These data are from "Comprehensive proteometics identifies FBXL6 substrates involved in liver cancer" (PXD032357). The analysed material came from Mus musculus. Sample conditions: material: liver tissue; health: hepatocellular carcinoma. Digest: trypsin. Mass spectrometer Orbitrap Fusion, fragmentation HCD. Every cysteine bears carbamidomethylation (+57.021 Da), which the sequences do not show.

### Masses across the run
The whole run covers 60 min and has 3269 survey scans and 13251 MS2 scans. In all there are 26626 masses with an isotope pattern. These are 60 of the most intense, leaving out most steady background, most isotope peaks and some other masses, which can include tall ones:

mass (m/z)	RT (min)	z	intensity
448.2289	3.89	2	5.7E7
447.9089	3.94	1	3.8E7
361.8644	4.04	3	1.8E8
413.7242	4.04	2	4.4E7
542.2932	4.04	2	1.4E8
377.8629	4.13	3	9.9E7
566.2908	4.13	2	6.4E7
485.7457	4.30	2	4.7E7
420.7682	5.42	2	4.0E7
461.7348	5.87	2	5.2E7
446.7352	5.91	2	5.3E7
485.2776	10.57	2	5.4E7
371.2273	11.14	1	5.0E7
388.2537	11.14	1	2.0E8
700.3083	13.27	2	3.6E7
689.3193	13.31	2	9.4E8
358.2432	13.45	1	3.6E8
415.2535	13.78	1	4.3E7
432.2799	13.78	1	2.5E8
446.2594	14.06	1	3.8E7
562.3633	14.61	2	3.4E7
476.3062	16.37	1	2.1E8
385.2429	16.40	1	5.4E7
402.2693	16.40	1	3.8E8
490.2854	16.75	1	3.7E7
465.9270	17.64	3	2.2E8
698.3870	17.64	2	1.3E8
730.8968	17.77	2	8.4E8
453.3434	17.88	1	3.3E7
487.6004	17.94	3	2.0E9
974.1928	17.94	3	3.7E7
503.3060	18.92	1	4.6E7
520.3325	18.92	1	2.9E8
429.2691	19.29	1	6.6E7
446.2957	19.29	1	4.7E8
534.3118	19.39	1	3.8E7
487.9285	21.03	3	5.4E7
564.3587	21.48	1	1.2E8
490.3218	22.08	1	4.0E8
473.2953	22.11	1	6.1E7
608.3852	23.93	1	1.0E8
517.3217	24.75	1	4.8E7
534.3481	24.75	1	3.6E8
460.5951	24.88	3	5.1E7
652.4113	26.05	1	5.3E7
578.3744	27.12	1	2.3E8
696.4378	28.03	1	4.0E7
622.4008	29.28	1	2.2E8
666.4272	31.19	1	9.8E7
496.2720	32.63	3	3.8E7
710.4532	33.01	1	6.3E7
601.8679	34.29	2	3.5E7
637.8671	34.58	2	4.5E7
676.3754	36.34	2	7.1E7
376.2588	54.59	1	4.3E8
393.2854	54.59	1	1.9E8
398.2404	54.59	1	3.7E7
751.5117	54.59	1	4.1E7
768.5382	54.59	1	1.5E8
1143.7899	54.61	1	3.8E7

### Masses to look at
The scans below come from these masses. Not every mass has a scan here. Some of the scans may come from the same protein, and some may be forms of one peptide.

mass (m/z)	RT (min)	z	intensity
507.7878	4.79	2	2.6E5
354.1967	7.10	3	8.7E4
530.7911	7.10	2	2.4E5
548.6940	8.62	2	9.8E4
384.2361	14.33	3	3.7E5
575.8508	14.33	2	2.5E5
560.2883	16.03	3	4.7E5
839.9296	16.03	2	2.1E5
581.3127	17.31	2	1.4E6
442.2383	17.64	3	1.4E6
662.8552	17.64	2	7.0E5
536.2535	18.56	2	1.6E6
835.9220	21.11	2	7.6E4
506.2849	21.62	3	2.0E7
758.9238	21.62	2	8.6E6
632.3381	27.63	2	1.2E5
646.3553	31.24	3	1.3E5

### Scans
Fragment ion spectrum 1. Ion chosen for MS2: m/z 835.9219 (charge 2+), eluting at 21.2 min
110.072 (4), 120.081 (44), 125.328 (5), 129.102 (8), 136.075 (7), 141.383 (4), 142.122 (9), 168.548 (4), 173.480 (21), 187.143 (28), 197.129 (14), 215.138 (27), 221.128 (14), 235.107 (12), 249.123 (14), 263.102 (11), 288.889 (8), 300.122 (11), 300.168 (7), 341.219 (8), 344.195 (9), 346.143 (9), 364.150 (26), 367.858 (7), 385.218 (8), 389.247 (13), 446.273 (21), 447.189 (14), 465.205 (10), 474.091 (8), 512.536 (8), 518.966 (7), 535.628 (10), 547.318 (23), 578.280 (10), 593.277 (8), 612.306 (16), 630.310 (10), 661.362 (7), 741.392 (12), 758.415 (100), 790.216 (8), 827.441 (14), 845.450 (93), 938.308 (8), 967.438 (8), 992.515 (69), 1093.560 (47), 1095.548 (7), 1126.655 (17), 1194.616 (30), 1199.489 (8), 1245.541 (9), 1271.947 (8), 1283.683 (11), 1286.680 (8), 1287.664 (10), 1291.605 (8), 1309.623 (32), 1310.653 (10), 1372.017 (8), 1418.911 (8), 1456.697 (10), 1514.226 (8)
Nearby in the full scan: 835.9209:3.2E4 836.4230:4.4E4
Best match: LTFDTTFSPNTGK[+114.0429]K
Match probability: 95%
Source protein: Non-selective voltage-gated ion channel VDAC2 (Vdac2, Q60930)
Peak annotations: [(389.247, "y2"), (446.273, "y3"), (547.318, "y4"), (661.362, "y5"), (758.415, "y6"), (845.450, "y7"), (992.515, "y8"), (1093.560, "y9"), (1194.616, "y10"), (1309.623, "y11"), (1456.697, "y12"), (215.138, "b2"), (578.280, "b5"), (129.102, "y1-18"), (741.392, "y6-17"), (827.441, "y7-18"), (1291.605, "y11-18"), (197.129, "b2-18"), (344.195, "b3-18"), (187.143, "a2"), (221.128, "internal TF-28"), (235.107, "internal FS"), (249.123, "internal TF"), (263.102, "internal FD"), (300.168, "internal GK[+114.0429]"), (364.150, "internal TFD"), (612.306, "internal PNTGK[+114.0429]"), (120.081, "F immonium")]

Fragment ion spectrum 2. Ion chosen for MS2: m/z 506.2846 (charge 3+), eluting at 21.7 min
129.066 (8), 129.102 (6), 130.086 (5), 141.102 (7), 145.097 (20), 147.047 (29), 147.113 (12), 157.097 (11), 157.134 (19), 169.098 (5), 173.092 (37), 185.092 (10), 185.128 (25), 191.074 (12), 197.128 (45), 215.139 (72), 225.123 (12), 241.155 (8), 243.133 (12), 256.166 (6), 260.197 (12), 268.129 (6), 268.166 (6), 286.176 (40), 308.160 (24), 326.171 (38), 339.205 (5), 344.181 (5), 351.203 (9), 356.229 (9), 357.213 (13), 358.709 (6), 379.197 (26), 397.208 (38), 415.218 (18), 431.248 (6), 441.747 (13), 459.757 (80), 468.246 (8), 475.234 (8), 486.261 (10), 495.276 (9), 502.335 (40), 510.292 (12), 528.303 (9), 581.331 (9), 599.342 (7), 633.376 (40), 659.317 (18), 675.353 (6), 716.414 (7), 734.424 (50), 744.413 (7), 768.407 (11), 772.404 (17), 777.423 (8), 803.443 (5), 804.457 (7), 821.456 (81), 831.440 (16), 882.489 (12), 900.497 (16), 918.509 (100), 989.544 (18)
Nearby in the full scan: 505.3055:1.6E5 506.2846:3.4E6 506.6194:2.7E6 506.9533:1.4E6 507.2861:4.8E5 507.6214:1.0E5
Best match: EITALAPSTMK[+114.0429]IK
Match probability: 99%
Source protein: Actin, cytoplasmic 2 (Actg1, P63260) (or a close relative)
Peak annotations: [(147.113, "y1"), (260.197, "y2"), (502.335, "y3"), (633.376, "y4"), (734.424, "y5"), (821.456, "y6"), (918.509, "y7"), (459.757, "y7(2+)"), (989.544, "y8"), (495.276, "y8(2+)"), (243.133, "b2"), (344.181, "b3"), (415.218, "b4"), (528.303, "b5"), (599.342, "b6"), (129.102, "y1-18"), (130.086, "y1-17"), (716.414, "y5-18"), (358.709, "y5-18(2+)"), (803.443, "y6-18"), (900.497, "y7-18"), (225.123, "b2-18"), (326.171, "b3-18"), (397.208, "b4-18"), (510.292, "b5-18"), (581.331, "b6-18"), (215.139, "a2"), (141.102, "internal AP-28"), (145.097, "internal TA-28"), (157.097, "internal PS-28"), (157.134, "internal AL-28"), (169.098, "internal AP"), (173.092, "internal TA"), (185.092, "internal PS"), (185.128, "internal AL"), (256.166, "internal ALA"), (268.166, "internal ITA-18"), (286.176, "internal ITA"), (356.229, "internal K[+114.0429]I"), (357.213, "internal TALA"), (475.234, "internal TMK[+114.0429]"), (659.317, "internal PSTMK[+114.0429]"), (772.404, "internal PSTMK[+114.0429]I")]

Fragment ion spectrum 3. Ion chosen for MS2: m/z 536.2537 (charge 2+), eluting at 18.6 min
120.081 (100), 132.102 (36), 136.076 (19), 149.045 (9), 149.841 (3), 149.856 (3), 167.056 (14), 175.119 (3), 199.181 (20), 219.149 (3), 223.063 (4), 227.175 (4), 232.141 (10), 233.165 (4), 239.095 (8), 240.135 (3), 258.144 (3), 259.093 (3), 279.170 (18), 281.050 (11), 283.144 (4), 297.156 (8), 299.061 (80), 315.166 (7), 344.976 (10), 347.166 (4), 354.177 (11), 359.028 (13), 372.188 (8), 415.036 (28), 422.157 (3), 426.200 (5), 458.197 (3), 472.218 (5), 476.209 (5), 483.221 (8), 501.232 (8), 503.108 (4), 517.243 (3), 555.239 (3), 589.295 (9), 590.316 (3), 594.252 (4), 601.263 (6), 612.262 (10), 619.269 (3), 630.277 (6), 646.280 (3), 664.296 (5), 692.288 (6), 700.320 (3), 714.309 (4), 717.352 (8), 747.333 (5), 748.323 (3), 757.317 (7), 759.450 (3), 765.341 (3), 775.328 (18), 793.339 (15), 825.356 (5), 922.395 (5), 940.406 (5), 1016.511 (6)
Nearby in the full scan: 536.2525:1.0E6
Best match: EK[+114.0429]EEYFI
Match probability: 99%
Source protein: Small cell adhesion glycoprotein (Smagp, Q99KC7)
Peak annotations: [(132.102, "y1"), (279.170, "y2"), (700.320, "y5"), (372.188, "b2"), (501.232, "b3"), (630.277, "b4"), (793.339, "b5"), (940.406, "b6"), (354.177, "b2-18"), (483.221, "b3-18"), (612.262, "b4-18"), (775.328, "b5-18"), (922.395, "b6-18"), (765.341, "a5"), (259.093, "internal EE"), (422.157, "internal EEY"), (664.296, "internal K[+114.0429]EEY"), (120.081, "F immonium"), (136.076, "Y immonium")]

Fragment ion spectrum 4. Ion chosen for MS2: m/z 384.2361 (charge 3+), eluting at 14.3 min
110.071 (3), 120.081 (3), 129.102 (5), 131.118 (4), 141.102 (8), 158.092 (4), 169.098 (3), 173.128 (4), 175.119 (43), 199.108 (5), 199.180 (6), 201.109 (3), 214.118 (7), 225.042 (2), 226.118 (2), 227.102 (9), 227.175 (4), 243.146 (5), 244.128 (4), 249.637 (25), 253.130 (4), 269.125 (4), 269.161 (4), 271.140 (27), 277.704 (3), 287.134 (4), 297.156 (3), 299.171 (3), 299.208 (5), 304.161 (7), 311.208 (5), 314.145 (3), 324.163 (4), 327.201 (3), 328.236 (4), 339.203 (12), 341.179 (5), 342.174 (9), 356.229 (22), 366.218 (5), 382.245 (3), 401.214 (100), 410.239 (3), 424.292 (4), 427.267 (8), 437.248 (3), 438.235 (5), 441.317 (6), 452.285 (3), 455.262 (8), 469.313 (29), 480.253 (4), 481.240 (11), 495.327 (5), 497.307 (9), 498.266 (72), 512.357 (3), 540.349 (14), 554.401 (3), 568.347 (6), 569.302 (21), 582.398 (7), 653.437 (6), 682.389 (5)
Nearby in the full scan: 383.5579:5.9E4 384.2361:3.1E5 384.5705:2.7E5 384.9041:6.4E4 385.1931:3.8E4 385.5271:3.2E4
Best match: IK[+114.0429]IIAPPER
Match probability: 99%
Source protein: Actin, cytoplasmic 2 (Actg1, P63260) (or a close relative)
Peak annotations: [(175.119, "y1"), (304.161, "y2"), (401.214, "y3"), (201.109, "y3(2+)"), (498.266, "y4"), (249.637, "y4(2+)"), (569.302, "y5"), (682.389, "y6"), (356.229, "b2"), (469.313, "b3"), (582.398, "b4"), (653.437, "b5"), (158.092, "y1-17"), (287.134, "y2-17"), (480.253, "y4-18"), (481.240, "y4-17"), (339.203, "b2-17"), (452.285, "b3-17"), (328.236, "a2"), (441.317, "a3"), (554.401, "a4"), (141.102, "internal AP-28"), (169.098, "internal AP"), (199.108, "internal PE-28"), (199.180, "internal II-28"), (227.102, "internal PE"), (227.175, "internal II"), (540.349, "internal K[+114.0429]IIA")]

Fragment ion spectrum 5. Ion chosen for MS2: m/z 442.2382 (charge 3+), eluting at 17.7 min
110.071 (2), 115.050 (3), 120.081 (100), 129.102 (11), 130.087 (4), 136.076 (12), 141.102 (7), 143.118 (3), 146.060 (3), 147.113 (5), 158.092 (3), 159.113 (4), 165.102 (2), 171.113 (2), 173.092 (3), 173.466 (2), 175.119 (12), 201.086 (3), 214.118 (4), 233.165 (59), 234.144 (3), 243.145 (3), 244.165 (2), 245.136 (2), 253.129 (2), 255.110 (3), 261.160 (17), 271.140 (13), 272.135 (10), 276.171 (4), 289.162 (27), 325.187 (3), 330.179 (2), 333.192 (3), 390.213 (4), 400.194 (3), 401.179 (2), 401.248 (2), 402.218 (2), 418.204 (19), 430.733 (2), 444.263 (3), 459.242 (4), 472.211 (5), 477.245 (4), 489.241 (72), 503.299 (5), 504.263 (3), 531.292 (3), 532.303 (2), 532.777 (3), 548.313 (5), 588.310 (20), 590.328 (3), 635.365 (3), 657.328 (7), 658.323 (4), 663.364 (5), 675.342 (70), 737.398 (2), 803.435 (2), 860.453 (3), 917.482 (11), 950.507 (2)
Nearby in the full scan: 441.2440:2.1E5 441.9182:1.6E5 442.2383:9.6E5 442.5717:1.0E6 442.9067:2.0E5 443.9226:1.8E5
Best match: FLFK[+114.0429]SVAENR
Match probability: 99%
Source protein: UbiE1 (Tmt1a, Q1XG79)
Peak annotations: [(175.119, "y1"), (289.162, "y2"), (418.204, "y3"), (489.241, "y4"), (588.310, "y5"), (675.342, "y6"), (917.482, "y7"), (459.242, "y7(2+)"), (532.777, "y8(2+)"), (261.160, "b2"), (737.398, "b5"), (158.092, "y1-17"), (272.135, "y2-17"), (400.194, "y3-18"), (401.179, "y3-17"), (472.211, "y4-17"), (657.328, "y6-18"), (390.213, "b3-18"), (233.165, "a2"), (143.118, "internal VA-28"), (171.113, "internal VA"), (173.092, "internal AE-28"), (201.086, "internal AE"), (330.179, "internal K[+114.0429]S"), (477.245, "internal FK[+114.0429]S"), (503.299, "internal LFK[+114.0429]"), (590.328, "internal LFK[+114.0429]S"), (120.081, "F immonium")]

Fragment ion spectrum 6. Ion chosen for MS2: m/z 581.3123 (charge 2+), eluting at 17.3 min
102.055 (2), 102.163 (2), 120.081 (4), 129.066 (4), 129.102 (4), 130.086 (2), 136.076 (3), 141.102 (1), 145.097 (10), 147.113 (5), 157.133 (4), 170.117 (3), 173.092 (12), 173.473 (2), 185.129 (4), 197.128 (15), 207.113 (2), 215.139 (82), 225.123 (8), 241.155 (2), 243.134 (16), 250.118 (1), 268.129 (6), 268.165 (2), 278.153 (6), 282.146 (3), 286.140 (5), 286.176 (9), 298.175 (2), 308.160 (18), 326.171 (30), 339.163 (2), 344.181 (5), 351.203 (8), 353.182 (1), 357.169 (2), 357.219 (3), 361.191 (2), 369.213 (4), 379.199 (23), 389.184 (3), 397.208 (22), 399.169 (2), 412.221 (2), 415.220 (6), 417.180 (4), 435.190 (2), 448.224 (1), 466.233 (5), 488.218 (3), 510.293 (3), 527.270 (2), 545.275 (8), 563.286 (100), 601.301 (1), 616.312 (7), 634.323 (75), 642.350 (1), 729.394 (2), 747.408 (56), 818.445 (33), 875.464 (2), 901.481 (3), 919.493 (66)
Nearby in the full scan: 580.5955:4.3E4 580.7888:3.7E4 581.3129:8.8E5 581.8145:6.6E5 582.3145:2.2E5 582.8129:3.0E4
Compared with scan 2, the neutral mass is about 355.22 Da lighter. Shared peaks include scan 2's b2, b3, b4 and y1. Moved by the same mass, divided by the ion's charge: scan 2's y4 to 278.153 (y2 here), y5 to 379.199 (y3 here), y6 to 466.233 (y4 here), y7 to 563.286 (y5 here), y7(2+) to 282.146 (y5(2+) here).
Best match: EITALAPSTMK
Match probability: 99%
Source protein: Actin, cytoplasmic 2 (Actg1, P63260) (or a close relative)
Peak annotations: [(147.113, "y1"), (278.153, "y2"), (379.199, "y3"), (466.233, "y4"), (563.286, "y5"), (282.146, "y5(2+)"), (634.323, "y6"), (747.408, "y7"), (818.445, "y8"), (919.493, "y9"), (243.134, "b2"), (344.181, "b3"), (415.220, "b4"), (129.102, "y1-18"), (130.086, "y1-17"), (361.191, "y3-18"), (448.224, "y4-18"), (545.275, "y5-18"), (616.312, "y6-18"), (729.394, "y7-18"), (901.481, "y9-18"), (225.123, "b2-18"), (326.171, "b3-18"), (397.208, "b4-18"), (510.293, "b5-18"), (102.055, "a1"), (215.139, "a2"), (145.097, "internal TA-28"), (157.133, "internal AL-28"), (173.092, "internal TA"), (185.129, "internal AL"), (268.129, "internal PST-18"), (268.165, "internal ITA-18"), (286.140, "internal PST"), (286.176, "internal ITA"), (369.213, "internal LAPS"), (417.180, "internal PSTM")]

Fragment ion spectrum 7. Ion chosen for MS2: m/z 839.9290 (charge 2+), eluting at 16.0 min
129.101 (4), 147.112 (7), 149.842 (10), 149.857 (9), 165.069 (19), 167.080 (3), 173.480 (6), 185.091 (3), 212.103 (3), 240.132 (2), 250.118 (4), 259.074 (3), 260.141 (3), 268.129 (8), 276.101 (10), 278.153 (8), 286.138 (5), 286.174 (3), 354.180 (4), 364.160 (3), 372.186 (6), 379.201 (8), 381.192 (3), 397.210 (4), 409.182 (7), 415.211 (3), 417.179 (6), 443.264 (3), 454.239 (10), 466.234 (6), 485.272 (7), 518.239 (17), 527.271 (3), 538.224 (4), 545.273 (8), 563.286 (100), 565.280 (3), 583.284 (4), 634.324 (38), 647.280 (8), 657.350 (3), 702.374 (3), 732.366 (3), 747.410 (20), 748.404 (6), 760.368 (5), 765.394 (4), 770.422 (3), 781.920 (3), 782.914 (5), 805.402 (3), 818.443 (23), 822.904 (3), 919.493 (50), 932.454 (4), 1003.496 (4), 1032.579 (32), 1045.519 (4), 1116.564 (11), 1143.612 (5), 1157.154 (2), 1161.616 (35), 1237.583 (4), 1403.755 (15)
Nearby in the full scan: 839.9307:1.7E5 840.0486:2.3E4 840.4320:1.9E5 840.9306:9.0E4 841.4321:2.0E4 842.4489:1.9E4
Relative to scan 6, this peptide measures about 517.23 Da heavier. The peaks in common include that scan's y2, y3, y4, y5, y6, y7, y8 and y9. Shifted by that mass: scan 6's b2 to 760.368 (b5 here), b4 to 932.454 (b7 here).
Best match: M[+15.9949]QK[+114.0429]EITALAPSTMK
Match probability: 99%
Source protein: Actin, cytoplasmic 2 (Actg1, P63260) (or a close relative)
Peak annotations: [(147.112, "y1"), (278.153, "y2"), (379.201, "y3"), (466.234, "y4"), (563.286, "y5"), (634.324, "y6"), (747.410, "y7"), (818.443, "y8"), (919.493, "y9"), (1032.579, "y10"), (1161.616, "y11"), (1403.755, "y12"), (702.374, "y12(2+)"), (276.101, "b2"), (518.239, "b3"), (647.280, "b4"), (760.368, "b5"), (932.454, "b7"), (1045.519, "b8"), (1116.564, "b9"), (129.101, "y1-18"), (260.141, "y2-18"), (545.273, "y5-18"), (1143.612, "y11-18"), (212.103, "b2-64"), (259.074, "b2-17"), (454.239, "b3-64"), (583.284, "b4-64"), (732.366, "a5"), (167.080, "internal PS-18"), (185.091, "internal PS"), (268.129, "internal PST-18"), (286.138, "internal PST"), (286.174, "internal ITA"), (354.180, "internal K[+114.0429]E-18"), (372.186, "internal K[+114.0429]E"), (417.179, "internal PSTM"), (485.272, "internal K[+114.0429]EI")]

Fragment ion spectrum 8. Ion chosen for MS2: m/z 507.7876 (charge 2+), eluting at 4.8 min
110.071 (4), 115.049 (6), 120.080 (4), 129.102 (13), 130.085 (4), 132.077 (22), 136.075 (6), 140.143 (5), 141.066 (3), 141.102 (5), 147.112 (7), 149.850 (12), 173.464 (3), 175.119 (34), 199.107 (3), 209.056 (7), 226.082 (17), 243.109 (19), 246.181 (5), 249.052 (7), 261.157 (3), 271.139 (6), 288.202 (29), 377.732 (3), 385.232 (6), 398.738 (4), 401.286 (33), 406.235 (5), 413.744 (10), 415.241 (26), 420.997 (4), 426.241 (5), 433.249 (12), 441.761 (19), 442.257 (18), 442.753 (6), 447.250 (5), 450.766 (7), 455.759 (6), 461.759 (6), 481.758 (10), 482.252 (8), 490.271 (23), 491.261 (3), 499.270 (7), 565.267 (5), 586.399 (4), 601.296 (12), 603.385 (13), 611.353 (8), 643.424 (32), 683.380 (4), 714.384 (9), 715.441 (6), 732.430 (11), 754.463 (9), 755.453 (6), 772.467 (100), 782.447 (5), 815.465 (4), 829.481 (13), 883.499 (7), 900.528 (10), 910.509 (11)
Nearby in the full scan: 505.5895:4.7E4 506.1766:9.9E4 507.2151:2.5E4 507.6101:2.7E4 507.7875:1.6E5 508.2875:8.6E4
Best match: NQEK[+114.0429]ILR
Match probability: 99%
Source protein: UbiE1 (Tmt1a, Q1XG79)
Peak annotations: [(175.119, "y1"), (288.202, "y2"), (401.286, "y3"), (643.424, "y4"), (772.467, "y5"), (900.528, "y6"), (450.766, "y6(2+)"), (243.109, "b2"), (754.463, "y5-18"), (377.732, "y5-18(2+)"), (883.499, "y6-17"), (441.761, "y6-18(2+)"), (442.257, "y6-17(2+)"), (226.082, "b2-17"), (499.270, "prec-17(2+)")]

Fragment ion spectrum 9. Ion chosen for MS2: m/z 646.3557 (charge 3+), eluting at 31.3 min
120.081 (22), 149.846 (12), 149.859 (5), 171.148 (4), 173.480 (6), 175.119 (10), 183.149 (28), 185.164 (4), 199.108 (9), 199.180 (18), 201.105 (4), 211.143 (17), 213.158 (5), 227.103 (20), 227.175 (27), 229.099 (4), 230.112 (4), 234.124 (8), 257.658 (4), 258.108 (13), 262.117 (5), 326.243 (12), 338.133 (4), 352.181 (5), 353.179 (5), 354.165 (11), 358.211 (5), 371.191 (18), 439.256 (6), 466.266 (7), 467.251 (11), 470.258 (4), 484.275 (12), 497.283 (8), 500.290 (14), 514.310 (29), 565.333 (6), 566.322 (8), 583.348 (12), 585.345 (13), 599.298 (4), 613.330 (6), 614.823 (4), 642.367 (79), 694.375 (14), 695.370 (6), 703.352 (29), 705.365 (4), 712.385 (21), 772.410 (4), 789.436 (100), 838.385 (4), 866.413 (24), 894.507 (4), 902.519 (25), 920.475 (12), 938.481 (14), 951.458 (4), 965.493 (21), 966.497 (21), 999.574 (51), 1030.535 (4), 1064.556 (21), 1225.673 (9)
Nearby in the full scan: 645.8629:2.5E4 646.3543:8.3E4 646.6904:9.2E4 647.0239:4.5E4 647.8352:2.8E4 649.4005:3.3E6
Best match: QEILVEPEPLFGAPK[+114.0429]R
Match probability: 99%
Source protein: UBX domain-containing protein 7 (Ubxn7, G5E8R8)
Peak annotations: [(175.119, "y1"), (514.310, "y3"), (257.658, "y3(2+)"), (585.345, "y4"), (642.367, "y5"), (789.436, "y6"), (902.519, "y7"), (999.574, "y8"), (500.290, "y8(2+)"), (1225.673, "y10"), (258.108, "b2"), (371.191, "b3"), (484.275, "b4"), (583.348, "b5"), (712.385, "b6"), (938.481, "b8"), (497.283, "y3-17"), (772.410, "y6-17"), (353.179, "b3-18"), (354.165, "b3-17"), (466.266, "b4-18"), (467.251, "b4-17"), (565.333, "b5-18"), (566.322, "b5-17"), (694.375, "b6-18"), (920.475, "b8-18"), (230.112, "a2"), (183.149, "internal PL-28"), (185.164, "internal LV-28"), (199.108, "internal EP-28"), (199.180, "internal IL-28"), (211.143, "internal PL"), (213.158, "internal LV"), (227.103, "internal EP"), (227.175, "internal IL"), (326.243, "internal ILV"), (358.211, "internal PLF"), (439.256, "internal LVEP"), (120.081, "F immonium")]

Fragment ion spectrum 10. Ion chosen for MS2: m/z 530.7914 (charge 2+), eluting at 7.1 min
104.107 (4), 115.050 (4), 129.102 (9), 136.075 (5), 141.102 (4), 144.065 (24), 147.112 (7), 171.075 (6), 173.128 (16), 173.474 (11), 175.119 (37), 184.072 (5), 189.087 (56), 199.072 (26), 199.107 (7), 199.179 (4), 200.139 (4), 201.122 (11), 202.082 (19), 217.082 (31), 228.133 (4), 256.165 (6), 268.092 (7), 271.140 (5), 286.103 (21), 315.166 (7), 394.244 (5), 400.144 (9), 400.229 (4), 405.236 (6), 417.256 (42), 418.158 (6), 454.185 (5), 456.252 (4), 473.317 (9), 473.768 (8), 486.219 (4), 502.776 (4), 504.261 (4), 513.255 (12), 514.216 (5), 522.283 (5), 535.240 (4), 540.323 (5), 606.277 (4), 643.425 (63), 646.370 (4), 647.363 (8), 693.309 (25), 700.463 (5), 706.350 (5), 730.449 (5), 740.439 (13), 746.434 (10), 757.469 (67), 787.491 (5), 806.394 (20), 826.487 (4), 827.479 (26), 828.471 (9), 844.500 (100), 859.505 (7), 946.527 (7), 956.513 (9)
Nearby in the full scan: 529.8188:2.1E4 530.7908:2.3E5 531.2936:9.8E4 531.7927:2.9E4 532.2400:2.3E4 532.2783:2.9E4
Best match: DTSNLLK[+114.0429]R
Match probability: 99%
Source protein: Cysteine sulfinic acid decarboxylase (Csad, Q9DBE0)
Peak annotations: [(175.119, "y1"), (417.256, "y2"), (643.425, "y4"), (757.469, "y5"), (844.500, "y6"), (217.082, "b2"), (418.158, "b4"), (400.229, "y2-17"), (740.439, "y5-17"), (826.487, "y6-18"), (827.479, "y6-17"), (199.072, "b2-18"), (286.103, "b3-18"), (400.144, "b4-18"), (514.216, "b5-17"), (189.087, "a2"), (522.283, "prec-17(2+)"), (184.072, "internal SN-18"), (200.139, "internal NL-28"), (202.082, "internal SN"), (228.133, "internal NL"), (315.166, "internal SNL")]

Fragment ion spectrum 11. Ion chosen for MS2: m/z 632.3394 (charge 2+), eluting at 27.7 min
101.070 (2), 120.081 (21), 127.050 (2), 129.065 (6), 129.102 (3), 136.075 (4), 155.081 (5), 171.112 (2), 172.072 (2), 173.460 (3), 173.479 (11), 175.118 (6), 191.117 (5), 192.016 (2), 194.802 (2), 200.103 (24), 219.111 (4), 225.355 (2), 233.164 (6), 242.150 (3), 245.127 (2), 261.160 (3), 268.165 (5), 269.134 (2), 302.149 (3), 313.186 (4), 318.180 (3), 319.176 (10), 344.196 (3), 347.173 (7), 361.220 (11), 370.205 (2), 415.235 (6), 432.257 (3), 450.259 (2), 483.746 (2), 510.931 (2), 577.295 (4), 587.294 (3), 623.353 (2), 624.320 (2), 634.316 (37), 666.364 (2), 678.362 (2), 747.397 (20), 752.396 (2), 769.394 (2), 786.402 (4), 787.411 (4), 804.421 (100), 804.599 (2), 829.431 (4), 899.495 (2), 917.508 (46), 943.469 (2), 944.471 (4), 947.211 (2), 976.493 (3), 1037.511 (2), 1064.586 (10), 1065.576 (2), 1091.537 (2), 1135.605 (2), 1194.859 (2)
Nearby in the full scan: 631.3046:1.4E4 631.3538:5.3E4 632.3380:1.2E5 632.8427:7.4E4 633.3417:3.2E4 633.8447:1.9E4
Best match: GAAFLGLGTDSVR
Match probability: 99%
Source protein: Cysteine sulfinic acid decarboxylase (Csad, Q9DBE0)
Peak annotations: [(175.118, "y1"), (361.220, "y3"), (577.295, "y5"), (634.316, "y6"), (747.397, "y7"), (804.421, "y8"), (917.508, "y9"), (1064.586, "y10"), (1135.605, "y11"), (129.065, "b2"), (200.103, "b3"), (347.173, "b4"), (344.196, "y3-17"), (786.402, "y8-18"), (899.495, "y9-18"), (450.259, "y9-18(2+)"), (101.070, "a2"), (319.176, "a4"), (171.112, "internal LG"), (191.117, "internal AF-28"), (219.111, "internal AF"), (233.164, "internal FL-28"), (261.160, "internal FL"), (318.180, "internal FLG"), (120.081, "F immonium")]

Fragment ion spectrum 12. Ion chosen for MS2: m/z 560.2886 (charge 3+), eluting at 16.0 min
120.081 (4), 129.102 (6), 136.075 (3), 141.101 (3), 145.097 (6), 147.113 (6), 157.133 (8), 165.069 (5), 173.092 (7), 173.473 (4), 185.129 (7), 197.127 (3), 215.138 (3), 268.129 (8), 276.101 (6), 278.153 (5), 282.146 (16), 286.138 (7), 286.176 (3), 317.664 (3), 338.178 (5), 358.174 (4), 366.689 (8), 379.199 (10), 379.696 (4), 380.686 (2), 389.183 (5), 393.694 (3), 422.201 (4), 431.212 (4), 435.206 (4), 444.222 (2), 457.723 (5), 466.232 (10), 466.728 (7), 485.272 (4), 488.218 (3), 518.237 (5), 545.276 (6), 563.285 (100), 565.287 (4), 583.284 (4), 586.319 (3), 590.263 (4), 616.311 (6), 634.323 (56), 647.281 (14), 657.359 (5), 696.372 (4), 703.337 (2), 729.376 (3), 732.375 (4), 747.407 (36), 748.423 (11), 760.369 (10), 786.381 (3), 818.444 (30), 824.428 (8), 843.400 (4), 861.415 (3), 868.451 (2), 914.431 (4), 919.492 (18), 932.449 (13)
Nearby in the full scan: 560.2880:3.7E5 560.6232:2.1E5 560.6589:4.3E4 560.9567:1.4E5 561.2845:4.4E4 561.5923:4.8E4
Same neutral mass as scan 7, in a different charge state and at about the same time. Recurring here: scan 7's y2, y3, y4, y5, y6, y7, y8 and y9.
Best match: M[+15.9949]QK[+114.0429]EITALAPSTMK
Match probability: 99%
Source protein: Actin, cytoplasmic 2 (Actg1, P63260) (or a close relative)
Peak annotations: [(147.113, "y1"), (278.153, "y2"), (379.199, "y3"), (466.232, "y4"), (563.285, "y5"), (282.146, "y5(2+)"), (634.323, "y6"), (317.664, "y6(2+)"), (747.407, "y7"), (818.444, "y8"), (919.492, "y9"), (276.101, "b2"), (518.237, "b3"), (647.281, "b4"), (760.369, "b5"), (380.686, "b5(2+)"), (861.415, "b6"), (431.212, "b6(2+)"), (932.449, "b7"), (466.728, "b7(2+)"), (129.102, "y1-18"), (545.276, "y5-18"), (616.311, "y6-18"), (583.284, "b4-64"), (696.372, "b5-64"), (843.400, "b6-18"), (422.201, "b6-18(2+)"), (868.451, "b7-64"), (914.431, "b7-18"), (457.723, "b7-18(2+)"), (732.375, "a5"), (145.097, "internal TA-28"), (157.133, "internal AL-28"), (173.092, "internal TA"), (185.129, "internal AL"), (197.127, "internal IT-18"), (215.138, "internal IT"), (268.129, "internal PST-18"), (286.138, "internal PST"), (286.176, "internal ITA"), (485.272, "internal K[+114.0429]EI"), (586.319, "internal K[+114.0429]EIT")]

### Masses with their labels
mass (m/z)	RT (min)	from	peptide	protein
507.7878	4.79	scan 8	NQEK[+114.0429]ILR	Tmt1a
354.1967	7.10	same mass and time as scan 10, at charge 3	DTSNLLK[+114.0429]R	Csad
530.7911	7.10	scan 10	DTSNLLK[+114.0429]R	Csad
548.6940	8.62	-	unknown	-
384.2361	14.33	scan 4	IK[+114.0429]IIAPPER	Actg1 (or a close relative)
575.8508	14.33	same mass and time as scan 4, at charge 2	IK[+114.0429]IIAPPER	Actg1 (or a close relative)
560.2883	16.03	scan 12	M[+15.9949]QK[+114.0429]EITALAPSTMK	Actg1 (or a close relative)
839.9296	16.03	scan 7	M[+15.9949]QK[+114.0429]EITALAPSTMK	Actg1 (or a close relative)
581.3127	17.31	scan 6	EITALAPSTMK	Actg1 (or a close relative)
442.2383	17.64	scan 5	FLFK[+114.0429]SVAENR	Tmt1a
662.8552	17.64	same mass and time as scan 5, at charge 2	FLFK[+114.0429]SVAENR	Tmt1a
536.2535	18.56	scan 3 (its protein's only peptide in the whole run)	EK[+114.0429]EEYFI	Smagp (rests on one peptide)
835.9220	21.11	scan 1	LTFDTTFSPNTGK[+114.0429]K	Vdac2
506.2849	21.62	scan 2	EITALAPSTMK[+114.0429]IK	Actg1 (or a close relative)
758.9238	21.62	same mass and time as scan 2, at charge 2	EITALAPSTMK[+114.0429]IK	Actg1 (or a close relative)
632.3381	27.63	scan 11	GAAFLGLGTDSVR	Csad
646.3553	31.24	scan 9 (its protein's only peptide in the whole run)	QEILVEPEPLFGAPK[+114.0429]R	Ubxn7 (rests on one peptide)

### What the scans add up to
- Scans 2, 4, 6, 7 and 12: 4 peptides of Actin, cytoplasmic 2 (Actg1, P63260). These scans cover residues 313-335 of its 375 residues. Each could also come from a close relative.
- Scans 5 and 8: 2 peptides of UbiE1 (Tmt1a, Q1XG79). These scans cover residues 106-115 and 152-158 of its 246 residues.
- Scans 10 and 11: 2 peptides of Cysteine sulfinic acid decarboxylase (Csad, Q9DBE0). These scans cover residues 197-209 and 320-327 of its 493 residues.